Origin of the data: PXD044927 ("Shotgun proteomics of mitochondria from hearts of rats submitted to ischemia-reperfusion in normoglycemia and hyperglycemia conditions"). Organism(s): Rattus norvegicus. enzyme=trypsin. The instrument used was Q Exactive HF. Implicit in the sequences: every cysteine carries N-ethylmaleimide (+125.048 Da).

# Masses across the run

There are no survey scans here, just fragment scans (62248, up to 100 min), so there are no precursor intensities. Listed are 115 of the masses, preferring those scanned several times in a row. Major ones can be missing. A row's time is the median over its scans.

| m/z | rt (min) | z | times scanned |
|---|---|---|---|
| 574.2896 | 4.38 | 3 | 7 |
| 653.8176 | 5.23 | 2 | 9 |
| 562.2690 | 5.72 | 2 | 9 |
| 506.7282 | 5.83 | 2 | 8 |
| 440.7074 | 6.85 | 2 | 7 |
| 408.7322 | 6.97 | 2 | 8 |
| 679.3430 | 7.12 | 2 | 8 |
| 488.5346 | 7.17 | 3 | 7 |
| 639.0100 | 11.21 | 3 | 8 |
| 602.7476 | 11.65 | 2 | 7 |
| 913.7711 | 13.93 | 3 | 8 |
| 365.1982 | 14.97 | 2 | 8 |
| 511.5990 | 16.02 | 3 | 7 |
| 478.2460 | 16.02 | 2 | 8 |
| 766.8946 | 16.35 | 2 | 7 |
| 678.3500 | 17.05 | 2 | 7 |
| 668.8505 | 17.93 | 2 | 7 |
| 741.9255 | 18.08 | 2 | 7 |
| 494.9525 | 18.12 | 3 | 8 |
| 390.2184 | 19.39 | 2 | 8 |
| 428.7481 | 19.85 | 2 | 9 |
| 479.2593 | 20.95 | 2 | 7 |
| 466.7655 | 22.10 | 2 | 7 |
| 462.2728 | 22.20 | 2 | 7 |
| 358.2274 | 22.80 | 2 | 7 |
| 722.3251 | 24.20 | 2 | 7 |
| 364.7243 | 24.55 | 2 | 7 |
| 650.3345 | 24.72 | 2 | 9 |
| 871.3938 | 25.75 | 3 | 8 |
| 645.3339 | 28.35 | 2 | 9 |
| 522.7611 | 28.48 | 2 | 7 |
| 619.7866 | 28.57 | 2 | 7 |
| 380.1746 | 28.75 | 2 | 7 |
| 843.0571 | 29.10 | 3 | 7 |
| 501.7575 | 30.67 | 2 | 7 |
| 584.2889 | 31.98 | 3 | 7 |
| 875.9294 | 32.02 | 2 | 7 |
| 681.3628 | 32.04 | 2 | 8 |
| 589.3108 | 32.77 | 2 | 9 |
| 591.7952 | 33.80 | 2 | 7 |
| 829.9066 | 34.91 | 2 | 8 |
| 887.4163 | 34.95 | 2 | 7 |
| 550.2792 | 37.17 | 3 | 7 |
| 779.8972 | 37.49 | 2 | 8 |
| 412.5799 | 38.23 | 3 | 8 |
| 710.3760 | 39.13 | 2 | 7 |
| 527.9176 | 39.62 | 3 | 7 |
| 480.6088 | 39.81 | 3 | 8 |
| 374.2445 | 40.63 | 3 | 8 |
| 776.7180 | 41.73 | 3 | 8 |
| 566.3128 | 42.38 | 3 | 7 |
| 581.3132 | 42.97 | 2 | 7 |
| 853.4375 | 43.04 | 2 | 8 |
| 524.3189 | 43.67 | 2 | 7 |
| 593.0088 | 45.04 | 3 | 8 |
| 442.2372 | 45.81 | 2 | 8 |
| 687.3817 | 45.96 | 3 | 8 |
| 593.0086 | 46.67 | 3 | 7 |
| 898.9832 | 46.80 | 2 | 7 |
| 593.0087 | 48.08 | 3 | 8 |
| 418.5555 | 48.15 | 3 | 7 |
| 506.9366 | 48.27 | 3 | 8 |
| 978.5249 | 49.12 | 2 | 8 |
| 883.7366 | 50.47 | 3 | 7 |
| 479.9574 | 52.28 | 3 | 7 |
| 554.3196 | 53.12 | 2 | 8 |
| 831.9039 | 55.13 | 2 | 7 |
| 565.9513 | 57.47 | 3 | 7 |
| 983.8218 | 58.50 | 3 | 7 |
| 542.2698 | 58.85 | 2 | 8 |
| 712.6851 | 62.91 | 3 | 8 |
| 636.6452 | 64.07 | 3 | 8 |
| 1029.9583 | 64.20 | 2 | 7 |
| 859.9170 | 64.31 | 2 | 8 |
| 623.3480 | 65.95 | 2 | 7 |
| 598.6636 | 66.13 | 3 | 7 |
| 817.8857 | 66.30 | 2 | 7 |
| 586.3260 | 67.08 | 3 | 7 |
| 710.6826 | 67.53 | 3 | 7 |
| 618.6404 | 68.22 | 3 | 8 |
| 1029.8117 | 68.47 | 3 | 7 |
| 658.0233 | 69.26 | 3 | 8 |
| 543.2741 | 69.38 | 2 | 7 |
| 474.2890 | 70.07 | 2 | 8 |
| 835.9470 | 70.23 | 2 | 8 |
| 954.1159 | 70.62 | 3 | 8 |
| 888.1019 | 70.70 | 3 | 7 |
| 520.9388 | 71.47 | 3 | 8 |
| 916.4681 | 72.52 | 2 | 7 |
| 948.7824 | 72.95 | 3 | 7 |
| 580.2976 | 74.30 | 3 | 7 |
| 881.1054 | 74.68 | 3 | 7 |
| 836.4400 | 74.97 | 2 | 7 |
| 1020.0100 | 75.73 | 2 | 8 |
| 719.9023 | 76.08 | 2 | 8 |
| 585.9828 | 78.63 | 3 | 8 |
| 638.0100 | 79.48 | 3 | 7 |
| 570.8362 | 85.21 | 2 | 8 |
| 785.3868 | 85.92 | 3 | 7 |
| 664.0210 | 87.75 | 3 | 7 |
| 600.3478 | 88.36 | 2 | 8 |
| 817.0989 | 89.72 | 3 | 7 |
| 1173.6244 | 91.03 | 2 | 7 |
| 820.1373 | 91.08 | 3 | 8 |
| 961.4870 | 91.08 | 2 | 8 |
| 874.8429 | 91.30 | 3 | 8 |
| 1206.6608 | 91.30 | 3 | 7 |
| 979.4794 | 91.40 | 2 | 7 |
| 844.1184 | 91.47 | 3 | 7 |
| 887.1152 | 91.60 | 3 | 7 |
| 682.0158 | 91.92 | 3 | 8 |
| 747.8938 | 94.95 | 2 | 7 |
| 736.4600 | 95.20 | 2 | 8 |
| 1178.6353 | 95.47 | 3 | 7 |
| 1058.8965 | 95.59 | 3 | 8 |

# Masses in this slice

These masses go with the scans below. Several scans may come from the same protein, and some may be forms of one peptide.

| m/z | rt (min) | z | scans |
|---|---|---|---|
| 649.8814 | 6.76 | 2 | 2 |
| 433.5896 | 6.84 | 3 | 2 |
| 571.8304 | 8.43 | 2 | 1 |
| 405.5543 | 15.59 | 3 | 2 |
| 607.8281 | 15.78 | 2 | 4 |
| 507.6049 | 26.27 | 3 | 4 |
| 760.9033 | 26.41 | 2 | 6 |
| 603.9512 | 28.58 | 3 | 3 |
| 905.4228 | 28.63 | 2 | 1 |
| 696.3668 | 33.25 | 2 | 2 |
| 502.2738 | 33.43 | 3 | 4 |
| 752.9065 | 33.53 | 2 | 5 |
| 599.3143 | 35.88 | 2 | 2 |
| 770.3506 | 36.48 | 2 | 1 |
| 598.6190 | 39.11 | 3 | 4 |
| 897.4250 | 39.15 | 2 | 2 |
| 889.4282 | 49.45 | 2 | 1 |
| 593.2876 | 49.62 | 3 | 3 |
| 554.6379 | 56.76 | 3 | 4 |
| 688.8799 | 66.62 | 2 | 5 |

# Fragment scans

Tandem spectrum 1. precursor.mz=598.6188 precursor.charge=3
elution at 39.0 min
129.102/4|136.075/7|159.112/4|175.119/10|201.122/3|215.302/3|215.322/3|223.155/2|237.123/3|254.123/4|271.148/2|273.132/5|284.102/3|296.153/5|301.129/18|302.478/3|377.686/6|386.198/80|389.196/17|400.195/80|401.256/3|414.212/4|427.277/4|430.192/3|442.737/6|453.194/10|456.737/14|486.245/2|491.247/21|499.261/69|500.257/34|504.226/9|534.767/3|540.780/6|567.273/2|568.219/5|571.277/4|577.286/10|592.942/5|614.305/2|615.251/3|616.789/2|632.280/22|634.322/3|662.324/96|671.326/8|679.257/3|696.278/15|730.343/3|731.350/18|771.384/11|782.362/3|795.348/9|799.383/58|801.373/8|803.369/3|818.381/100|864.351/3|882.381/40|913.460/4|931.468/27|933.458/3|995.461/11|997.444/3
Proposed peptide: NRLDYHISVQDM(ox)MR, 0.55 or NRLDYHISVQDMM(ox)R, 0.45
The doubt is over which residue is modified.
From: ATP synthase peripheral stalk subunit b, mitochondrial (Atp5pb, P19511)
Fragments explained for the leading candidate: 136.075 is immonium Y | 175.119 is y1+ | 201.122 is internal IS | 254.123 is b2-NH3+ | 271.148 is b2+ | 273.132 is internal YH-CO | 301.129 is internal YH | 389.196 is y3-CH4SO+ | 400.195 is b6++ | 414.212 is internal YHI | 430.192 is internal SVQD | 453.194 is y3+ | 456.737 is b7++ | 491.247 is b8-H2O++ | 499.261 is b4+ | 500.257 is b8++ | 504.226 is y4-CH4SO+ | 540.780 is b9-H2O++ | 568.219 is y4+ | 577.286 is prec-CH4SO+++ | 592.942 is prec-NH3+++ | 632.280 is y5-CH4SO+ | 662.324 is b5+ | 671.326 is b11++ | 679.257 is y5-NH3+ | 696.278 is y5+ | 731.350 is y6-CH4SO+ | 771.384 is a6+ | 782.362 is b6-NH3+ | 795.348 is y6+ | 799.383 is b6+ | 818.381 is y7-CH4SO+ | 882.381 is y7+ | 931.468 is y8-CH4SO+ | 995.461 is y8+

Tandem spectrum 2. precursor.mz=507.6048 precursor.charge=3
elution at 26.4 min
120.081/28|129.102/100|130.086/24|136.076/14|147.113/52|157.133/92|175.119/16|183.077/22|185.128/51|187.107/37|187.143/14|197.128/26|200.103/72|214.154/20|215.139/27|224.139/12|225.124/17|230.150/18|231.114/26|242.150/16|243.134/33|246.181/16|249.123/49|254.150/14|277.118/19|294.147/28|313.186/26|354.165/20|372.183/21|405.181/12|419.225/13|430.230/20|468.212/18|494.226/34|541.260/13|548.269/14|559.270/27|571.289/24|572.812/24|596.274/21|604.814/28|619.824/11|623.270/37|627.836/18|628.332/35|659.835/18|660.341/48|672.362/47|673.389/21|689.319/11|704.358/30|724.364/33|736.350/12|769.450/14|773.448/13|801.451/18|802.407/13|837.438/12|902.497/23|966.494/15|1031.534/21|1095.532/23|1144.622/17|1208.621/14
Proposed peptide: IAQLEEIKQSSM(ox)K, 0.99
From: ATP synthase peripheral stalk subunit b, mitochondrial (Atp5pb, P19511)
Peaks accounted for: 129.102 is y1-H2O+ | 130.086 is y1-NH3+ | 147.113 is y1+ | 157.133 is a2+ | 185.128 is b2+ | 230.150 is y2-CH4SO+ | 277.118 is y2-NH3+ | 294.147 is y2+ | 313.186 is b3+ | 419.225 is y7++ | 468.212 is y4+ | 548.269 is y9++ | 572.812 is y10-CH4SO++ | 596.274 is y5+ | 604.814 is y10++ | 659.835 is y11-H2O++ | 672.362 is y12-CH4SO++ | 704.358 is y12++ | 724.364 is y6+ | 773.448 is y7-CH4SO+ | 837.438 is y7+ | 902.497 is y8-CH4SO+ | 966.494 is y8+ | 1031.534 is y9-CH4SO+ | 1095.532 is y9+ | 1144.622 is y10-CH4SO+ | 1208.621 is y10+

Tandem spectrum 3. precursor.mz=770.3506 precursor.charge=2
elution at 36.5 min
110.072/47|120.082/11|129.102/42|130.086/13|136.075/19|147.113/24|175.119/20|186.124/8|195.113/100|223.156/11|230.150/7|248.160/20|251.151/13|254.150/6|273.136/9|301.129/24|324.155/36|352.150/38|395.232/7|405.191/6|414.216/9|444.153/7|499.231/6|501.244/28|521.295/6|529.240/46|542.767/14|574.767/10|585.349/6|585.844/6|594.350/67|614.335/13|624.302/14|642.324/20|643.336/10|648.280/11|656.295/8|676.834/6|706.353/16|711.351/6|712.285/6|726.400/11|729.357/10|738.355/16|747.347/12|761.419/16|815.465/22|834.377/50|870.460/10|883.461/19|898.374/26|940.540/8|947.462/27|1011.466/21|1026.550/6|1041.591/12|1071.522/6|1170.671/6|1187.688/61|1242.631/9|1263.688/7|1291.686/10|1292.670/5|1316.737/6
Proposed peptide: LDYHISVQDM(ox)M(ox)R, 0.99
From: ATP synthase peripheral stalk subunit b, mitochondrial (Atp5pb, P19511)
Peaks accounted for: 110.072 is immonium H | 136.075 is immonium Y | 175.119 is y1+ | 405.191 is y3-CH4SO+ | 414.216 is internal YHI | 501.244 is a4+ | 529.240 is b4+ | 542.767 is y9-CH4SO++ | 574.767 is y9++ | 614.335 is a5+ | 642.324 is b5+ | 648.280 is y5-CH4SO+ | 656.295 is y10++ | 711.351 is b6-H2O+ | 712.285 is y5+ | 729.357 is b6+ | 738.355 is prec-CH4SO++ | 747.347 is y6-CH4SO+ | 834.377 is y7-CH4SO+ | 898.374 is y7+ | 947.462 is y8-CH4SO+ | 1011.466 is y8+ | 1071.522 is b9+

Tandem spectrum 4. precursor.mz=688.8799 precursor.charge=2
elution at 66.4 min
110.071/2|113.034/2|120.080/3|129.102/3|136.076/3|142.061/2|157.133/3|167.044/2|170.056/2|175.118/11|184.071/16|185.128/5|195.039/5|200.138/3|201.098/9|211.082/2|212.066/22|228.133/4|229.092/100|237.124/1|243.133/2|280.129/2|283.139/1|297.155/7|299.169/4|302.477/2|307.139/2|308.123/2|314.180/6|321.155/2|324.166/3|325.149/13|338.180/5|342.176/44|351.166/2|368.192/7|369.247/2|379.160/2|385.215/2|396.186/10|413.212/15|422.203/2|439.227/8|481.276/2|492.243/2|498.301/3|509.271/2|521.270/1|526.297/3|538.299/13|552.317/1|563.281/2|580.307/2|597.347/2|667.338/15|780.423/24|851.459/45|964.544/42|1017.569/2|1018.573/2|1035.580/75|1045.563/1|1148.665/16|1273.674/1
Proposed peptide: NNIALALEVTYR, 0.99
From: ATP synthase peripheral stalk subunit b, mitochondrial (Atp5pb, P19511)
Peaks accounted for: 136.076 is immonium Y | 157.133 is internal IA-CO | 175.118 is y1+ | 185.128 is internal IA | 200.138 is internal NI-CO | 201.098 is a2+ | 211.082 is b2-H2O+ | 212.066 is b2-NH3+ | 228.133 is internal NI | 229.092 is b2+ | 243.133 is internal LE | 299.169 is internal NIA | 314.180 is a3+ | 321.155 is y2-NH3+ | 324.166 is b3-H2O+ | 325.149 is b3-NH3+ | 338.180 is y2+ | 342.176 is b3+ | 369.247 is internal IALA | 396.186 is b4-NH3+ | 413.212 is b4+ | 422.203 is y3-NH3+ | 439.227 is y3+ | 498.301 is a5+ | 509.271 is b5-NH3+ | 521.270 is y4-NH3+ | 526.297 is b5+ | 538.299 is y4+ | 580.307 is b6-NH3+ | 667.338 is y5+ | 780.423 is y6+ | 851.459 is y7+ | 964.544 is y8+ | 1017.569 is y9-H2O+ | 1018.573 is y9-H2O+ M+1 | 1035.580 is y9+ | 1148.665 is y10+

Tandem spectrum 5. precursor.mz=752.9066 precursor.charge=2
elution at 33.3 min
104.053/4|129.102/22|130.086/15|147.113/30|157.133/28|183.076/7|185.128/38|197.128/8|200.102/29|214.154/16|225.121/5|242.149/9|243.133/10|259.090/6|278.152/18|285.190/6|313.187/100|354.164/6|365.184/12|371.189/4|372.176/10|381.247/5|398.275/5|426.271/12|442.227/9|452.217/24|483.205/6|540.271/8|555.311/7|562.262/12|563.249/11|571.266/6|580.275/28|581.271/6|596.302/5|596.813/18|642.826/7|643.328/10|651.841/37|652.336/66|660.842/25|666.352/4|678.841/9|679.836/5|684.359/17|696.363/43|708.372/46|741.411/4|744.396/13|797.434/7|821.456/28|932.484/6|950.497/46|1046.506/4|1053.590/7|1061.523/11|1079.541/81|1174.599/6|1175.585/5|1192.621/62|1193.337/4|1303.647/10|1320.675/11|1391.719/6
Compared with scan 2, the neutral mass is about 15.99 Da lighter. Recurring here: scan 2's b2+, b3+ and y1+. Shifted by that mass: scan 2's y2+ to 278.152, y4+ to 452.217, y5+ to 580.275, y6+ to 708.372, y7+ to 821.456.
Proposed peptide: IAQLEEIKQSSMK, 0.99
From: ATP synthase peripheral stalk subunit b, mitochondrial (Atp5pb, P19511)
Peaks accounted for: 104.053 is immonium M | 129.102 is y1-H2O+ | 130.086 is y1-NH3+ | 147.113 is y1+ | 157.133 is a2+ | 185.128 is b2+ | 200.102 is internal AQ | 214.154 is internal QL-CO | 225.121 is internal LE-H2O | 242.149 is internal QL | 243.133 is internal LE | 259.090 is internal EE | 278.152 is y2+ | 285.190 is a3+ | 313.187 is b3+ | 354.164 is internal LEE-H2O | 365.184 is y3+ | 371.189 is internal QLE | 372.176 is internal LEE | 398.275 is a4+ | 426.271 is b4+ | 442.227 is internal AQLE | 452.217 is y4+ | 540.271 is y9++ | 555.311 is b5+ | 562.262 is y5-H2O+ | 563.249 is y5-NH3+ | 580.275 is y5+ | 596.813 is y10++ | 651.841 is y11-H2O++ | 652.336 is y11-NH3++ | 660.842 is y11++ | 666.352 is b6-H2O+ | 684.359 is b6+ | 696.363 is y12++ | 708.372 is y6+ | 744.396 is prec-NH3++ | 797.434 is b7+ | 821.456 is y7+ | 932.484 is y8-H2O+ | 950.497 is y8+ | 1053.590 is b9+ | 1061.523 is y9-H2O+ | 1079.541 is y9+ | 1174.599 is y10-H2O+ | 1175.585 is y10-NH3+ | 1192.621 is y10+ | 1303.647 is y11-NH3+ | 1320.675 is y11+ | 1391.719 is y12+

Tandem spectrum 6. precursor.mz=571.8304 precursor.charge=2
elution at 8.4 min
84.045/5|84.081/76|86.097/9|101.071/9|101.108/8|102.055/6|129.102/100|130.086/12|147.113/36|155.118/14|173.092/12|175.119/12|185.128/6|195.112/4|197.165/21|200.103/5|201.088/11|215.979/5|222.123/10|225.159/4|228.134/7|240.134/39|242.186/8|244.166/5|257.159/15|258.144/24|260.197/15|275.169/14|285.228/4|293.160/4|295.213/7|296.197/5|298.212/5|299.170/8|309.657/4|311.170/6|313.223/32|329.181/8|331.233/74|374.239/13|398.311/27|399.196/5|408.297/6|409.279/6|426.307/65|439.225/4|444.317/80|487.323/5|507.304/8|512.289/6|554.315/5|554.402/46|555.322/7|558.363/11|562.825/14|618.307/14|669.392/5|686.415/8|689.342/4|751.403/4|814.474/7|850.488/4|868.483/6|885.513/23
Proposed peptide: EKAQQALVQK, 0.99
From: ATP synthase peripheral stalk subunit b, mitochondrial (Atp5pb, P19511)
Peaks accounted for: 84.045 is immonium E-H2O | 84.081 is immonium K-NH3 | 86.097 is immonium L/I | 101.071 is immonium Q | 101.108 is immonium K | 102.055 is a1+ | 129.102 is y1-H2O+ | 130.086 is y1-NH3+ | 147.113 is y1+ | 240.134 is b2-H2O+ | 257.159 is y2-H2O+ | 258.144 is b2+ | 275.169 is y2+ | 311.170 is b3-H2O+ | 329.181 is b3+ | 374.239 is y3+ | 399.196 is internal AQQA | 439.225 is b4-H2O+ | 487.323 is y4+ | 507.304 is y9++ | 558.363 is y5+ | 562.825 is prec-H2O++ | 669.392 is y6-NH3+ | 686.415 is y6+ | 751.403 is b7-H2O+ | 814.474 is y7+ | 868.483 is b8+ | 885.513 is y8+

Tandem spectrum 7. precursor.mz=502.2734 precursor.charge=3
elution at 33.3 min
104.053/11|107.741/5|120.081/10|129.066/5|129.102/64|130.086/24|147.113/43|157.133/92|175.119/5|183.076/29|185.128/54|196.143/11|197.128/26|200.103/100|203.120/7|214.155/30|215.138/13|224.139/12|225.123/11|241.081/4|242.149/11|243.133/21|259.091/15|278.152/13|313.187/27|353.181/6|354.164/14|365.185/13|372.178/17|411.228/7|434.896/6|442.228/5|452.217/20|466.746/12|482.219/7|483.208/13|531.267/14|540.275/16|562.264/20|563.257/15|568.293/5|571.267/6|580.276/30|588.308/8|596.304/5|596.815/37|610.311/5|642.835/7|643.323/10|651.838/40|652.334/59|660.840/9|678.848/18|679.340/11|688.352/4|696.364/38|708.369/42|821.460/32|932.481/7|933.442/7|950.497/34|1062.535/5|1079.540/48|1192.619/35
The same neutral mass as scan 5, at another charge and at about the same time. The peaks in common include that scan's y7+, y8+, y9+, y9++, y10+, y10++, y11++ and y12++.
Proposed peptide: IAQLEEIKQSSMK, 0.99
From: ATP synthase peripheral stalk subunit b, mitochondrial (Atp5pb, P19511)
Peaks accounted for: 104.053 is immonium M | 129.102 is y1-H2O+ | 130.086 is y1-NH3+ | 147.113 is y1+ | 157.133 is a2+ | 185.128 is b2+ | 200.103 is internal AQ | 214.155 is internal QL-CO | 215.138 is internal LE-CO | 225.123 is internal LE-H2O | 241.081 is internal EE-H2O | 242.149 is internal QL | 243.133 is internal LE | 259.091 is internal EE | 278.152 is y2+ | 313.187 is b3+ | 354.164 is internal LEE-H2O | 365.185 is y3+ | 372.178 is internal LEE | 411.228 is y7++ | 442.228 is internal AQLE | 452.217 is y4+ | 466.746 is y8-H2O++ | 531.267 is y9-H2O++ | 540.275 is y9++ | 562.264 is y5-H2O+ | 580.276 is y5+ | 588.308 is y10-NH3++ | 596.815 is y10++ | 651.838 is y11-H2O++ | 652.334 is y11-NH3++ | 660.840 is y11++ | 696.364 is y12++ | 708.369 is y6+ | 821.460 is y7+ | 932.481 is y8-H2O+ | 950.497 is y8+ | 1079.540 is y9+ | 1192.619 is y10+

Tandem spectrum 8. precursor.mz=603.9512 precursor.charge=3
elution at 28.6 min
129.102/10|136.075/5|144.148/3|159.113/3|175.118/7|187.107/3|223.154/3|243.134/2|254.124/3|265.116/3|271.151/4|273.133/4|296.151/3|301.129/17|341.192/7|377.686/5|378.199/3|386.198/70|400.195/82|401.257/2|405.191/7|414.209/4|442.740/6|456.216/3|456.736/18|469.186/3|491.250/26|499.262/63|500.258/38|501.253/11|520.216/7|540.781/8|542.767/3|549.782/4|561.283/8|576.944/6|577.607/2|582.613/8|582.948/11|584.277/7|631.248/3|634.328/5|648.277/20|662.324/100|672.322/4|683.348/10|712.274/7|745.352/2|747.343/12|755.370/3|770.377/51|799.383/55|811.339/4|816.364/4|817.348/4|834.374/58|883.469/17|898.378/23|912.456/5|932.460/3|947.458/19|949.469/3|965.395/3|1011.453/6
Compared with scan 3, this peptide measures about 270.15 Da heavier. The peaks in common include scan 3's y1+, y5+, y7+ and y8+. Moved by the same mass: scan 3's b4+ to 799.383 (b6+ here), b5+ to 912.456 (b7+ here).
Proposed peptide: NRLDYHISVQDM(ox)M(ox)R, 0.99
From: ATP synthase peripheral stalk subunit b, mitochondrial (Atp5pb, P19511)
Peaks accounted for: 136.075 is immonium Y | 159.113 is internal SV-CO | 175.118 is y1+ | 187.107 is internal SV | 254.124 is b2-NH3+ | 271.151 is b2+ | 273.133 is internal YH-CO | 301.129 is internal YH | 400.195 is b6++ | 405.191 is y3-CH4SO+ | 456.736 is b7++ | 469.186 is y3+ | 491.250 is b8-H2O++ | 499.262 is b4+ | 500.258 is b8++ | 520.216 is y4-CH4SO+ | 540.781 is b9-H2O++ | 549.782 is b9++ | 582.613 is prec-CH4SO+++ | 582.948 is prec-CH4SO+++ M+1 | 634.328 is a5+ | 648.277 is y5-CH4SO+ | 662.324 is b5+ | 712.274 is y5+ | 747.343 is y6-CH4SO+ | 799.383 is b6+ | 811.339 is y6+ | 834.374 is y7-CH4SO+ | 898.378 is y7+ | 912.456 is b7+ | 947.458 is y8-CH4SO+ | 1011.453 is y8+

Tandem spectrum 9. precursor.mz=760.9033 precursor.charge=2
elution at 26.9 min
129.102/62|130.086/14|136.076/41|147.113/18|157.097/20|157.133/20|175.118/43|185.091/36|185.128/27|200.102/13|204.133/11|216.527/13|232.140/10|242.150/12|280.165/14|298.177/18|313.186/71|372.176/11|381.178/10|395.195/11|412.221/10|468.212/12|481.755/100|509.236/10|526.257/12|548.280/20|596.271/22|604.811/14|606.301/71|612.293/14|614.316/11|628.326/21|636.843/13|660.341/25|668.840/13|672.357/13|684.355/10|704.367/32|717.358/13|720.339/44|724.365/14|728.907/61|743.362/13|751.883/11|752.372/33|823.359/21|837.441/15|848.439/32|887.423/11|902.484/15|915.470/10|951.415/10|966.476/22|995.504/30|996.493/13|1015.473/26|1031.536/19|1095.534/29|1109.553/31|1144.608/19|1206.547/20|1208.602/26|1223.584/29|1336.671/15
Same neutral mass as scan 2, in a different charge state. Recurring here: that scan's y4+, y5+, y6+, y7+, y9+, y10+, y10++ and y12++.
Proposed peptide: IAQLEEIKQSSM(ox)K, 0.99
From: ATP synthase peripheral stalk subunit b, mitochondrial (Atp5pb, P19511)
Peaks accounted for: 129.102 is y1-H2O+ | 130.086 is y1-NH3+ | 147.113 is y1+ | 157.133 is a2+ | 185.128 is b2+ | 313.186 is b3+ | 372.176 is internal LEE | 381.178 is y3+ | 468.212 is y4+ | 596.271 is y5+ | 604.811 is y10++ | 636.843 is y11-CH4SO++ | 668.840 is y11++ | 672.357 is y12-CH4SO++ | 684.355 is b6+ | 704.367 is y12++ | 724.365 is y6+ | 728.907 is prec-CH4SO++ | 837.441 is y7+ | 1031.536 is y9-CH4SO+ | 1095.534 is y9+ | 1208.602 is y10+ | 1336.671 is y11+

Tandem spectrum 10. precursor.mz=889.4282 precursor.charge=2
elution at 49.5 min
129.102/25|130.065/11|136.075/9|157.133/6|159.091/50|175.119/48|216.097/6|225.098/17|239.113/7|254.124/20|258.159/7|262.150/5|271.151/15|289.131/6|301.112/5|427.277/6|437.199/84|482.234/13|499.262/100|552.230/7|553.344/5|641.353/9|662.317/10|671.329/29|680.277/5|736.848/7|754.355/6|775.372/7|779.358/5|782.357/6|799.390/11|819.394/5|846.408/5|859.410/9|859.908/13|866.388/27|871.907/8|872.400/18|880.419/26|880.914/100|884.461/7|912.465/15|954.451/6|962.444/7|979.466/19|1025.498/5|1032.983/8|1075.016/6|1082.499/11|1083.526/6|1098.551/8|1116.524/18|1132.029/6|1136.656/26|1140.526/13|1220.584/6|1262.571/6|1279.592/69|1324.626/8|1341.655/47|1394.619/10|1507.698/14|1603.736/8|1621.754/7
Against scan 8, the neutral mass is about 31.99 Da lighter. Shared peaks include that scan's b2+, b4+, b5+, b6+, b7+ and y1+. Moved by the same mass: scan 8's y3+ to 437.199, y5+ to 680.277, y6+ to 779.358, y7+ to 866.388, y8+ to 979.466.
Proposed peptide: NRLDYHISVQDMMR, 0.99
From: ATP synthase peripheral stalk subunit b, mitochondrial (Atp5pb, P19511)
Peaks accounted for: 136.075 is immonium Y | 175.119 is y1+ | 254.124 is b2-NH3+ | 271.151 is b2+ | 289.131 is y2-NH3+ | 437.199 is y3+ | 482.234 is b4-NH3+ | 499.262 is b4+ | 552.230 is y4+ | 662.317 is b5+ | 671.329 is b11++ | 680.277 is y5+ | 736.848 is b12++ | 754.355 is y12++ | 779.358 is y6+ | 782.357 is b6-NH3+ | 799.390 is b6+ | 866.388 is y7+ | 880.419 is prec-H2O++ | 880.914 is prec-NH3++ | 912.465 is b7+ | 962.444 is y8-NH3+ | 979.466 is y8+ | 1116.524 is y9+ | 1262.571 is y10-NH3+ | 1279.592 is y10+ | 1324.626 is b11-NH3+ | 1341.655 is b11+ | 1394.619 is y11+ | 1507.698 is y12+ | 1603.736 is b13+

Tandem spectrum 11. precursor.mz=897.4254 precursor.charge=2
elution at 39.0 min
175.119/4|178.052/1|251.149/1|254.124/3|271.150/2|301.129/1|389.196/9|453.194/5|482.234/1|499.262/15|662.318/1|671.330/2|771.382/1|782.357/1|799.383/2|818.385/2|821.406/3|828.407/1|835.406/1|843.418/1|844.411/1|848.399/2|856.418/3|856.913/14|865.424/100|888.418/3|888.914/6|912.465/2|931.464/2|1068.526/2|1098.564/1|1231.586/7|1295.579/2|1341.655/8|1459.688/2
Compared with scan 8, the neutral mass is about 16.00 Da lighter. The peaks in common include that scan's b2+, b4+, b5+, b6+, b7+ and y1+. Moved by the same mass: that scan's y3+ to 453.194.
Proposed peptide: NRLDYHISVQDM(ox)MR, 0.50 or NRLDYHISVQDMM(ox)R, 0.45
The doubt is over which residue is modified.
From: ATP synthase peripheral stalk subunit b, mitochondrial (Atp5pb, P19511)
Fragments explained for the leading candidate: 175.119 is y1+ | 254.124 is b2-NH3+ | 271.150 is b2+ | 389.196 is y3-CH4SO+ | 453.194 is y3+ | 482.234 is b4-NH3+ | 499.262 is b4+ | 662.318 is b5+ | 671.330 is b11++ | 771.382 is a6+ | 782.357 is b6-NH3+ | 799.383 is b6+ | 818.385 is y7-CH4SO+ | 865.424 is prec-CH4SO++ | 888.418 is prec-H2O++ | 888.914 is prec-NH3++ | 912.465 is b7+ | 931.464 is y8-CH4SO+ | 1068.526 is y9-CH4SO+ | 1098.564 is b9+ | 1231.586 is y10-CH4SO+ | 1295.579 is y10+ | 1341.655 is b11+ | 1459.688 is y12-CH4SO+

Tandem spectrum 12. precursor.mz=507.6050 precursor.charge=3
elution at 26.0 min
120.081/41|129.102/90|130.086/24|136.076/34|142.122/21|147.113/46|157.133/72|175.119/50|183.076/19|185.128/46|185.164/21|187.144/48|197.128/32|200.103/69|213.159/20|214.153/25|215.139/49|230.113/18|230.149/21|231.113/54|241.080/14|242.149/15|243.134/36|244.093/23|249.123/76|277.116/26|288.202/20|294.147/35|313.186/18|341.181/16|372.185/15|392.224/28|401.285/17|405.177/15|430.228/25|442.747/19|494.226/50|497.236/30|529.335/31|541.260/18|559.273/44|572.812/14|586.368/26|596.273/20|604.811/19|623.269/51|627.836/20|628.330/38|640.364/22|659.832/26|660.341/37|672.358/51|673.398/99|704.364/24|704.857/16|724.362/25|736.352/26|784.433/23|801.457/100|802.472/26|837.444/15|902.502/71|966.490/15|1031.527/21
The same precursor as scan 2 and at about the same time. Recurring here: that scan's y1+, y2+, y5+, y6+, y7+, y8+, y10++ and y12++.
Proposed peptide: IAQLEEIKQSSM(ox)K, 0.99
From: ATP synthase peripheral stalk subunit b, mitochondrial (Atp5pb, P19511)
Peaks accounted for: 129.102 is y1-H2O+ | 130.086 is y1-NH3+ | 147.113 is y1+ | 157.133 is a2+ | 185.128 is b2+ | 230.149 is y2-CH4SO+ | 294.147 is y2+ | 313.186 is b3+ | 572.812 is y10-CH4SO++ | 596.273 is y5+ | 604.811 is y10++ | 659.832 is y11-H2O++ | 672.358 is y12-CH4SO++ | 704.364 is y12++ | 724.362 is y6+ | 837.444 is y7+ | 966.490 is y8+ | 1031.527 is y9-CH4SO+

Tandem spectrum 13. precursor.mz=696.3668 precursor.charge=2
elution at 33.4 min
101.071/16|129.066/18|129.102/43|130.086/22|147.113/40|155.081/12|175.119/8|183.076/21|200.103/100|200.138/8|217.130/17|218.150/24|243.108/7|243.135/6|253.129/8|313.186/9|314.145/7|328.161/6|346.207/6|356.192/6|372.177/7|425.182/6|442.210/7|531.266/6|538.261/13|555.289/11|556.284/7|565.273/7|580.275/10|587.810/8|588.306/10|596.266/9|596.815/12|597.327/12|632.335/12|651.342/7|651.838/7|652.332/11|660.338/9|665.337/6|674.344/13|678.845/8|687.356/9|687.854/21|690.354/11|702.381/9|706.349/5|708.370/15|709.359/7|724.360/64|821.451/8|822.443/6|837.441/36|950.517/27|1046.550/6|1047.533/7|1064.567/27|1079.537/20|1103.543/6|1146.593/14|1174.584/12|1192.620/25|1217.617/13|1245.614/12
Against scan 7, the neutral mass is about 113.08 Da lighter. Recurring here: scan 7's y1+, y5+, y6+, y7+, y9+, y10+ and y10++. Shifted by that mass: scan 7's b3+ to 200.103 (b2+ here).
Proposed peptide: AQLEEIKQSSMK, 0.99
From: ATP synthase peripheral stalk subunit b, mitochondrial (Atp5pb, P19511)
Peaks accounted for: 101.071 is immonium Q | 129.102 is y1-H2O+ | 130.086 is y1-NH3+ | 147.113 is y1+ | 183.076 is b2-NH3+ | 200.103 is b2+ | 313.186 is b3+ | 372.177 is internal LEE | 531.266 is y9-H2O++ | 580.275 is y5+ | 587.810 is y10-H2O++ | 588.306 is y10-NH3++ | 596.815 is y10++ | 651.838 is y11-H2O++ | 652.332 is y11-NH3++ | 687.356 is prec-H2O++ | 687.854 is prec-NH3++ | 690.354 is y6-H2O+ | 708.370 is y6+ | 821.451 is y7+ | 1079.537 is y9+ | 1192.620 is y10+ | 1217.617 is a11+ | 1245.614 is b11+

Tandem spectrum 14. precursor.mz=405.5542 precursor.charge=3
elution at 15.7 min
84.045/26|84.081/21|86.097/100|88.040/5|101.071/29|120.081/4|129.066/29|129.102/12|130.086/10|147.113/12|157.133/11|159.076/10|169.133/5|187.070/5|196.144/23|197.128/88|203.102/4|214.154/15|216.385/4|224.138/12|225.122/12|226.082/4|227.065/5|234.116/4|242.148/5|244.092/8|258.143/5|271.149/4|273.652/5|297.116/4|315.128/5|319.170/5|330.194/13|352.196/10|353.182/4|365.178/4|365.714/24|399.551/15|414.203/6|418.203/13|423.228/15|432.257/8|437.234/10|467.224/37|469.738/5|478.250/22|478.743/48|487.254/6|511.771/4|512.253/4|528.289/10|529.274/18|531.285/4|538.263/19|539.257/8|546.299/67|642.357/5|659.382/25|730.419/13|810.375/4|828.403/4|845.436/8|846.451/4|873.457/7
Proposed peptide: QIQDAINREK, 0.99
From: ATP synthase peripheral stalk subunit b, mitochondrial (Atp5pb, P19511)
Peaks accounted for: 84.045 is immonium E-H2O | 84.081 is immonium K-NH3 | 86.097 is immonium L/I | 88.040 is immonium D | 101.071 is a1+ | 129.102 is y1-H2O+ | 130.086 is y1-NH3+ | 147.113 is y1+ | 159.076 is internal DA-CO | 187.070 is internal DA | 214.154 is a2+ | 224.138 is b2-H2O+ | 225.122 is b2-NH3+ | 242.148 is b2+ | 244.092 is internal QD | 258.143 is y2-H2O+ | 271.149 is internal NR | 273.652 is y4++ | 315.128 is internal QDA | 330.194 is y5++ | 352.196 is b3-H2O+ | 353.182 is b3-NH3+ | 365.714 is y6++ | 399.551 is prec-H2O+++ | 423.228 is y7++ | 432.257 is y3+ | 467.224 is b4-H2O+ | 478.250 is y8-H2O++ | 478.743 is y8-NH3++ | 487.254 is y8++ | 528.289 is y4-H2O+ | 529.274 is y4-NH3+ | 538.263 is b5-H2O+ | 546.299 is y4+ | 642.357 is y5-NH3+ | 659.382 is y5+ | 730.419 is y6+ | 845.436 is y7+

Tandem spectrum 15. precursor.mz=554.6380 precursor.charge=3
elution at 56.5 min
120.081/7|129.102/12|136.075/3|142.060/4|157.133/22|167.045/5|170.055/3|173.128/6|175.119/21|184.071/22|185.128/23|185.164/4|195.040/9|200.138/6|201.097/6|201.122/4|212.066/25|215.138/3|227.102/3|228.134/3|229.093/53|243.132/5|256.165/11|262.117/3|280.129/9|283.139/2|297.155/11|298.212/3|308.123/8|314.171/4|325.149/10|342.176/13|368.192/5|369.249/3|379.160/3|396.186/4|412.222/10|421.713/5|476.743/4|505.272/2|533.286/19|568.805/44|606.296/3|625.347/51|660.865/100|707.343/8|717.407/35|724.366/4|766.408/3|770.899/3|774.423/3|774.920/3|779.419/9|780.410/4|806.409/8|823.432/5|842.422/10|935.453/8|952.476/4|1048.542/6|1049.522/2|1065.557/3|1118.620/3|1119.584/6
Relative to scan 4, the neutral mass is about 285.15 Da heavier. Recurring here: scan 4's b2+, b3+ and y1+. Shifted by that mass: scan 4's y3+ to 724.366 (y5+ here), y4+ to 823.432 (y6+ here), y5+ to 952.476 (y7+ here), y6+ to 1065.557 (y8+ here).
Proposed peptide: NNIALALEVTYRER, 0.99
From: ATP synthase peripheral stalk subunit b, mitochondrial (Atp5pb, P19511)
Peaks accounted for: 136.075 is immonium Y | 157.133 is internal IA-CO | 173.128 is internal VT-CO | 175.119 is y1+ | 185.128 is internal IA | 200.138 is internal NI-CO | 201.097 is a2+ | 201.122 is internal VT | 212.066 is b2-NH3+ | 215.138 is internal LE-CO | 228.134 is internal NI | 229.093 is b2+ | 243.132 is internal LE | 256.165 is internal ALA | 298.212 is internal IAL | 314.171 is internal ALE | 325.149 is b3-NH3+ | 342.176 is b3+ | 369.249 is internal IALA | 396.186 is b4-NH3+ | 412.222 is y6++ | 476.743 is y7++ | 533.286 is y8++ | 568.805 is y9++ | 606.296 is y4-NH3+ | 625.347 is y10++ | 660.865 is y11++ | 707.343 is y5-NH3+ | 717.407 is y12++ | 724.366 is y5+ | 774.423 is y13++ | 774.920 is y13++ M+1 | 806.409 is y6-NH3+ | 823.432 is y6+ | 935.453 is y7-NH3+ | 952.476 is y7+ | 1048.542 is y8-NH3+ | 1065.557 is y8+ | 1119.584 is y9-NH3+

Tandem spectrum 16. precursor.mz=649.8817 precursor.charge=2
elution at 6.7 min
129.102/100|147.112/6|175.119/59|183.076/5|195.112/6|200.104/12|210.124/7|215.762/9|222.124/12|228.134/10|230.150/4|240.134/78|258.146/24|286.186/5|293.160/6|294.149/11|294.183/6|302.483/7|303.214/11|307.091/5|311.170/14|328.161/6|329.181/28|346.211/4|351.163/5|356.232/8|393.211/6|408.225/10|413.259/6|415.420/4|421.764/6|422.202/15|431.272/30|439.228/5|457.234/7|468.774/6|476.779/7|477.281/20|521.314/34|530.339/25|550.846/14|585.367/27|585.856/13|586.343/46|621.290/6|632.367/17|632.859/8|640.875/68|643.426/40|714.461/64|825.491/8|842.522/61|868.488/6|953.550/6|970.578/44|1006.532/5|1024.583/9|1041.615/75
Relative to scan 6, the neutral mass is about 156.10 Da heavier. Shared peaks include that scan's b2+, b3+ and b8+. Moved by the same mass: scan 6's y1+ to 303.214 (y2+ here), y2+ to 431.272 (y3+ here), y3+ to 530.339 (y4+ here), y4+ to 643.426 (y5+ here), y5+ to 714.461 (y6+ here).
Proposed peptide: EKAQQALVQKR, 0.99
From: ATP synthase peripheral stalk subunit b, mitochondrial (Atp5pb, P19511)
Peaks accounted for: 175.119 is y1+ | 200.104 is internal AQ | 228.134 is internal VQ | 230.150 is a2+ | 240.134 is b2-H2O+ | 258.146 is b2+ | 286.186 is y2-NH3+ | 303.214 is y2+ | 311.170 is b3-H2O+ | 328.161 is internal AQQ | 329.181 is b3+ | 356.232 is internal VQK | 413.259 is y3-H2O+ | 421.764 is y7++ | 431.272 is y3+ | 439.228 is b4-H2O+ | 477.281 is y8-NH3++ | 521.314 is y9++ | 530.339 is y4+ | 640.875 is prec-H2O++ | 643.426 is y5+ | 714.461 is y6+ | 825.491 is y7-NH3+ | 842.522 is y7+ | 868.488 is b8+ | 953.550 is y8-NH3+ | 970.578 is y8+ | 1024.583 is y9-NH3+ | 1041.615 is y9+

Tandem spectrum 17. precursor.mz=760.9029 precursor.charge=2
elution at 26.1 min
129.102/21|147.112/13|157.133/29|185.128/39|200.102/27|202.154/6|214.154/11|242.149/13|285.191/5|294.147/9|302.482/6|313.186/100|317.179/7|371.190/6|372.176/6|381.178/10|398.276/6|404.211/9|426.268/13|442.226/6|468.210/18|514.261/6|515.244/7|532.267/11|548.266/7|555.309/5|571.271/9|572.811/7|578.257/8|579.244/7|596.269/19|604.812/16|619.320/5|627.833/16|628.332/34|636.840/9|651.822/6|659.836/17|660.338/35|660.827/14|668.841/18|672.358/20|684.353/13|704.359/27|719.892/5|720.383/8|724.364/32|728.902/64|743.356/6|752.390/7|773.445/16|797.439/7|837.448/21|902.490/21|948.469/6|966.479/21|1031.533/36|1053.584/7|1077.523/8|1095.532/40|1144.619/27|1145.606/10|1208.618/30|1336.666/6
Same precursor as scan 9. Shared peaks include scan 9's y6+, y7+, y9+, y10+, y10++, y11+, y11++ and y12++.
Proposed peptide: IAQLEEIKQSSM(ox)K, 0.99
From: ATP synthase peripheral stalk subunit b, mitochondrial (Atp5pb, P19511)
Peaks accounted for: 129.102 is y1-H2O+ | 147.112 is y1+ | 157.133 is a2+ | 185.128 is b2+ | 200.102 is internal AQ | 214.154 is internal QL-CO | 242.149 is internal QL | 285.191 is a3+ | 294.147 is y2+ | 313.186 is b3+ | 317.179 is y3-CH4SO+ | 371.190 is internal QLE | 372.176 is internal LEE | 381.178 is y3+ | 398.276 is a4+ | 404.211 is y4-CH4SO+ | 426.268 is b4+ | 442.226 is internal AQLE | 468.210 is y4+ | 532.267 is y5-CH4SO+ | 548.266 is y9++ | 555.309 is b5+ | 572.811 is y10-CH4SO++ | 578.257 is y5-H2O+ | 579.244 is y5-NH3+ | 596.269 is y5+ | 604.812 is y10++ | 636.840 is y11-CH4SO++ | 659.836 is y11-H2O++ | 668.841 is y11++ | 672.358 is y12-CH4SO++ | 684.353 is b6+ | 704.359 is y12++ | 724.364 is y6+ | 728.902 is prec-CH4SO++ | 752.390 is prec-NH3++ | 773.445 is y7-CH4SO+ | 797.439 is b7+ | 837.448 is y7+ | 902.490 is y8-CH4SO+ | 948.469 is y8-H2O+ | 966.479 is y8+ | 1031.533 is y9-CH4SO+ | 1053.584 is b9+ | 1077.523 is y9-H2O+ | 1095.532 is y9+ | 1144.619 is y10-CH4SO+ | 1208.618 is y10+ | 1336.666 is y11+

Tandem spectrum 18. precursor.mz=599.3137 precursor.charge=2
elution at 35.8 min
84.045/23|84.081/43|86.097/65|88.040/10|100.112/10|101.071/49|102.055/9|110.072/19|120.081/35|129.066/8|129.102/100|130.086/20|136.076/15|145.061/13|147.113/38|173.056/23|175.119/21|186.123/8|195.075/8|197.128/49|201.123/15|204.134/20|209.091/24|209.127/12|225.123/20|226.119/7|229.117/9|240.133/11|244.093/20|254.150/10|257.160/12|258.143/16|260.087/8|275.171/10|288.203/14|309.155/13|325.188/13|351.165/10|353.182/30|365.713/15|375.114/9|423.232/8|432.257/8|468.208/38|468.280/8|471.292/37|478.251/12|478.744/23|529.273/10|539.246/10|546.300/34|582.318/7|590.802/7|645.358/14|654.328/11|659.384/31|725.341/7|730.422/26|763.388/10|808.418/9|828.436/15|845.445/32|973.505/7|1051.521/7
Against scan 14, this peptide measures about 17.03 Da lighter. The peaks in common include scan 14's y1+, y3+, y4+, y5+, y6+, y6++, y7+ and y7++. Shifted by that mass: scan 14's b2+ to 225.123.
Proposed peptide: (pyro)-QIQDAINREK, 0.99
From: ATP synthase peripheral stalk subunit b, mitochondrial (Atp5pb, P19511)
Peaks accounted for: 84.045 is a1+ | 84.081 is immonium K-NH3 | 86.097 is immonium L/I | 88.040 is immonium D | 101.071 is immonium Q | 102.055 is immonium E | 129.102 is y1-H2O+ | 130.086 is y1-NH3+ | 147.113 is y1+ | 197.128 is a2+ | 225.123 is b2+ | 244.093 is internal QD | 258.143 is y2-H2O+ | 325.188 is a3+ | 353.182 is b3+ | 365.713 is y6++ | 423.232 is y7++ | 432.257 is y3+ | 468.208 is b4+ | 478.251 is y8-H2O++ | 478.744 is y8-NH3++ | 529.273 is y4-NH3+ | 539.246 is b5+ | 546.300 is y4+ | 590.802 is prec-NH3++ | 659.384 is y5+ | 730.422 is y6+ | 845.445 is y7+ | 973.505 is y8+ | 1051.521 is b9+

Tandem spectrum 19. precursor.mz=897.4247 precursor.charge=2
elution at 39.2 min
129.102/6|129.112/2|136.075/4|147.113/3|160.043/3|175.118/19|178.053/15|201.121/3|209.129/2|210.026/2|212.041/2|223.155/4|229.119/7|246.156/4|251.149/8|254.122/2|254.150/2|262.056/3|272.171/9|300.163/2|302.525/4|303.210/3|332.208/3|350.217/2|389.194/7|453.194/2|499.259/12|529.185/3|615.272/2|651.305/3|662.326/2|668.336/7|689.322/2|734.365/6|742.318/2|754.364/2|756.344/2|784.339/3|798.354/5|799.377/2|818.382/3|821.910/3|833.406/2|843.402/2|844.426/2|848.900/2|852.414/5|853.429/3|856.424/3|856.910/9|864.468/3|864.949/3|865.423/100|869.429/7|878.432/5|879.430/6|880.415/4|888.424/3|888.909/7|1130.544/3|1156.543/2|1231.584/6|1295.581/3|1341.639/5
Proposed peptide: NRLDYHISVQDM(ox)MR, 0.45 or NRLDYHISVQDMM(ox)R, 0.40
The doubt is over which residue is modified.
From: ATP synthase peripheral stalk subunit b, mitochondrial (Atp5pb, P19511)
Fragments explained for the leading candidate: 129.112 is immonium R | 136.075 is immonium Y | 175.118 is y1+ | 254.122 is b2-NH3+ | 389.194 is y3-CH4SO+ | 453.194 is y3+ | 499.259 is b4+ | 662.326 is b5+ | 799.377 is b6+ | 818.382 is y7-CH4SO+ | 865.423 is prec-CH4SO++ | 888.424 is prec-H2O++ | 888.909 is prec-NH3++ | 1231.584 is y10-CH4SO+ | 1295.581 is y10+ | 1341.639 is b11+

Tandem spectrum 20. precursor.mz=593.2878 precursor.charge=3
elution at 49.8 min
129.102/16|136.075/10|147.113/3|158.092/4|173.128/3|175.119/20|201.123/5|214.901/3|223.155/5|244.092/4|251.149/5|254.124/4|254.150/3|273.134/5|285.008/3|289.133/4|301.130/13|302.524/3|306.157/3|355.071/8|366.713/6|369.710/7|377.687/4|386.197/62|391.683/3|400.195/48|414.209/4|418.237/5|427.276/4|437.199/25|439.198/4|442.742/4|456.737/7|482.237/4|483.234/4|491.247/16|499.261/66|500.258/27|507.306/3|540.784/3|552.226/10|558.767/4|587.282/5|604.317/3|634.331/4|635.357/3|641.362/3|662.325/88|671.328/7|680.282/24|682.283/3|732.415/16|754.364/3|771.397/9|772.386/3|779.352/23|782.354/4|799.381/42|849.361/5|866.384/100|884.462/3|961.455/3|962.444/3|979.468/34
The same neutral mass as scan 10, in a different charge state and at about the same time. Recurring here: that scan's b11++, y1+, y3+, y4+, y5+, y6+, y7+ and y8+.
Proposed peptide: NRLDYHISVQDMMR, 0.99
From: ATP synthase peripheral stalk subunit b, mitochondrial (Atp5pb, P19511)
Peaks accounted for: 136.075 is immonium Y | 158.092 is y1-NH3+ | 173.128 is internal IS-CO | 175.119 is y1+ | 201.123 is internal IS | 223.155 is internal HI-CO | 244.092 is internal QD | 251.149 is internal HI | 254.124 is b2-NH3+ | 273.134 is internal YH-CO | 289.133 is y2-NH3+ | 301.130 is internal YH | 306.157 is y2+ | 391.683 is b6-NH3++ | 400.195 is b6++ | 414.209 is internal YHI | 437.199 is y3+ | 456.737 is b7++ | 482.237 is b4-NH3+ | 491.247 is b8-H2O++ | 499.261 is b4+ | 500.258 is b8++ | 540.784 is b9-H2O++ | 552.226 is y4+ | 558.767 is y9++ | 587.282 is prec-H2O+++ | 634.331 is a5+ | 662.325 is b5+ | 671.328 is b11++ | 680.282 is y5+ | 779.352 is y6+ | 782.354 is b6-NH3+ | 799.381 is b6+ | 849.361 is y7-NH3+ | 866.384 is y7+ | 961.455 is y8-H2O+ | 962.444 is y8-NH3+ | 979.468 is y8+

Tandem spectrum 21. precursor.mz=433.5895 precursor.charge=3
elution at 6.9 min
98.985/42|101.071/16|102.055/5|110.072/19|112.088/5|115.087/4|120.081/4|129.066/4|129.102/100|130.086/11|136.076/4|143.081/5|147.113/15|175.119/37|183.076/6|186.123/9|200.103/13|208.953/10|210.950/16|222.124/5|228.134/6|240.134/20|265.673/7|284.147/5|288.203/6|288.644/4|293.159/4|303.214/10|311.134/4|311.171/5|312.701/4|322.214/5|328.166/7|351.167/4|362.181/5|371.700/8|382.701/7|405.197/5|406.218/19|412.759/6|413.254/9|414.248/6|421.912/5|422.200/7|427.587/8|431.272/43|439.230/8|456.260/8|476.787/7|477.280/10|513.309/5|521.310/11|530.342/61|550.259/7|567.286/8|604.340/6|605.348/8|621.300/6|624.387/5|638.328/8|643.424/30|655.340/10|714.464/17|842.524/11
The same neutral mass as scan 16, at another charge and at about the same time. Shared peaks include scan 16's y1+, y2+, y3+, y4+, y5+, y6+, y7+ and y9++.
Proposed peptide: EKAQQALVQKR, 0.99
From: ATP synthase peripheral stalk subunit b, mitochondrial (Atp5pb, P19511)
Peaks accounted for: 101.071 is immonium Q | 102.055 is a1+ | 112.088 is immonium R-NH3 | 175.119 is y1+ | 200.103 is internal AQ | 228.134 is internal VQ | 240.134 is b2-H2O+ | 265.673 is y4++ | 284.147 is b5-H2O++ | 303.214 is y2+ | 311.171 is b3-H2O+ | 322.214 is y5++ | 413.254 is y7-NH3++ | 414.248 is y3-NH3+ | 427.587 is prec-H2O+++ | 431.272 is y3+ | 439.230 is b4-H2O+ | 456.260 is internal KAQQ | 477.280 is y8-NH3++ | 513.309 is y4-NH3+ | 521.310 is y9++ | 530.342 is y4+ | 567.286 is b5-H2O+ | 638.328 is b6-H2O+ | 643.424 is y5+ | 714.464 is y6+ | 842.524 is y7+

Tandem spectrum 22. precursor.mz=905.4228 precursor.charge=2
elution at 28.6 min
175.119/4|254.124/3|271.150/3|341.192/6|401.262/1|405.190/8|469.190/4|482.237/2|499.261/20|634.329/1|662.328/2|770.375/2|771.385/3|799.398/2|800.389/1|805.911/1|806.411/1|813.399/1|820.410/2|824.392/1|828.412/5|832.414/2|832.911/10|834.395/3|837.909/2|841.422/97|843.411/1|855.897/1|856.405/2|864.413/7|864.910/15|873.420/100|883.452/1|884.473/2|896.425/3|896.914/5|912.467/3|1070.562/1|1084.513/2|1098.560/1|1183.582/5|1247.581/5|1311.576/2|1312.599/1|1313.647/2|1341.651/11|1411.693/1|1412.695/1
Same neutral mass as scan 8, at another charge and at about the same time. Recurring here: scan 8's b2+, b4+, b5+, b7+, y1+ and y3+.
Proposed peptide: NRLDYHISVQDM(ox)M(ox)R, 0.99
From: ATP synthase peripheral stalk subunit b, mitochondrial (Atp5pb, P19511)
Peaks accounted for: 175.119 is y1+ | 254.124 is b2-NH3+ | 271.150 is b2+ | 405.190 is y3-CH4SO+ | 469.190 is y3+ | 482.237 is b4-NH3+ | 499.261 is b4+ | 634.329 is a5+ | 662.328 is b5+ | 873.420 is prec-CH4SO++ | 884.473 is a7+ | 896.425 is prec-H2O++ | 896.914 is prec-NH3++ | 912.467 is b7+ | 1084.513 is y9-CH4SO+ | 1098.560 is b9+ | 1247.581 is y10-CH4SO+ | 1311.576 is y10+ | 1341.651 is b11+

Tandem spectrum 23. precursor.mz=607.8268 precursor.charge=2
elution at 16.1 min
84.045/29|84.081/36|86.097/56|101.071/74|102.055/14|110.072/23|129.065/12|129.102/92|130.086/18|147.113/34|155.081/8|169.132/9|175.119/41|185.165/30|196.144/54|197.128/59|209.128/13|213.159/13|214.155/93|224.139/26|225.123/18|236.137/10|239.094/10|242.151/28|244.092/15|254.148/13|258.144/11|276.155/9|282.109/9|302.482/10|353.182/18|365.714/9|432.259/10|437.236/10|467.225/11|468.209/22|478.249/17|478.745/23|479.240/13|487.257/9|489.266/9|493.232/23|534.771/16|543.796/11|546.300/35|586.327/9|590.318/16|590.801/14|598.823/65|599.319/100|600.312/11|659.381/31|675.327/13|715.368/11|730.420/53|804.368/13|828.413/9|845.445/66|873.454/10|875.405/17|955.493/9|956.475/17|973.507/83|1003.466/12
Same neutral mass as scan 14, at another charge and at about the same time. The peaks in common include scan 14's y1+, y3+, y4+, y5+, y6+, y6++, y7+ and y8++.
Proposed peptide: QIQDAINREK, 0.99
From: ATP synthase peripheral stalk subunit b, mitochondrial (Atp5pb, P19511)
Peaks accounted for: 84.045 is immonium E-H2O | 84.081 is immonium K-NH3 | 86.097 is immonium L/I | 101.071 is a1+ | 102.055 is immonium E | 129.102 is y1-H2O+ | 130.086 is y1-NH3+ | 147.113 is y1+ | 214.155 is a2+ | 224.139 is b2-H2O+ | 225.123 is b2-NH3+ | 242.151 is b2+ | 244.092 is internal QD | 258.144 is y2-H2O+ | 276.155 is y2+ | 353.182 is b3-NH3+ | 365.714 is y6++ | 432.259 is y3+ | 467.225 is b4-H2O+ | 468.209 is b4-NH3+ | 478.249 is y8-H2O++ | 478.745 is y8-NH3++ | 487.257 is y8++ | 534.771 is b9++ | 543.796 is y9++ | 546.300 is y4+ | 598.823 is prec-H2O++ | 599.319 is prec-NH3++ | 659.381 is y5+ | 730.420 is y6+ | 828.413 is y7-NH3+ | 845.445 is y7+ | 955.493 is y8-H2O+ | 956.475 is y8-NH3+ | 973.507 is y8+
Apparently also in the isolation window: IVQAEGEAEAAK (2+, m/z 608.31): 213.159 is b2+ | 489.266 is y5+ | 675.327 is y7+ | 804.368 is y8+ | 875.405 is y9+ | 1003.466 is y10+

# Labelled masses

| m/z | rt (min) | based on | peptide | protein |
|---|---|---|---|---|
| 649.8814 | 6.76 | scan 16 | EKAQQALVQKR | Atp5pb |
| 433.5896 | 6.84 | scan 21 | EKAQQALVQKR | Atp5pb |
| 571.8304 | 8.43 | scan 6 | EKAQQALVQK | Atp5pb |
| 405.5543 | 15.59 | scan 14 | QIQDAINREK | Atp5pb |
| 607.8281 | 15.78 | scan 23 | QIQDAINREK | Atp5pb |
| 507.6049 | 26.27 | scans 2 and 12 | IAQLEEIKQSSM(ox)K | Atp5pb |
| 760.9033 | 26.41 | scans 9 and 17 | IAQLEEIKQSSM(ox)K | Atp5pb |
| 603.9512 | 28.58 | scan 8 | NRLDYHISVQDM(ox)M(ox)R | Atp5pb |
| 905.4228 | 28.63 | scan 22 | NRLDYHISVQDM(ox)M(ox)R | Atp5pb |
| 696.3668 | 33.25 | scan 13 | AQLEEIKQSSMK | Atp5pb |
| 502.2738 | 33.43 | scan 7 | IAQLEEIKQSSMK | Atp5pb |
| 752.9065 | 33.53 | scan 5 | IAQLEEIKQSSMK | Atp5pb |
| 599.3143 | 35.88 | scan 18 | (pyro)-QIQDAINREK | Atp5pb |
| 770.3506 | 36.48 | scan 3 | LDYHISVQDM(ox)M(ox)R | Atp5pb |
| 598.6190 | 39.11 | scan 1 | NRLDYHISVQDM(ox)MR (site uncertain) | Atp5pb |
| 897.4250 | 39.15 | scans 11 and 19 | NRLDYHISVQDM(ox)MR (site uncertain) | Atp5pb |
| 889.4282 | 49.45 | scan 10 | NRLDYHISVQDMMR | Atp5pb |
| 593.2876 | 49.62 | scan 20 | NRLDYHISVQDMMR | Atp5pb |
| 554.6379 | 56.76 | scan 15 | NNIALALEVTYRER | Atp5pb |
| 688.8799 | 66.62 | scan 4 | NNIALALEVTYR | Atp5pb |

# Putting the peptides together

- Scans 1, 2, 3, 4, 5, 6, 7, 8, 9, 10, 11, 12, 13, 14, 15, 16, 17, 18, 19, 20, 21, 22 and 23: 9 peptides of ATP synthase peripheral stalk subunit b, mitochondrial (Atp5pb, P19511). These scans cover residues 132-163, 172-185 and 195-208 of its 256 residues.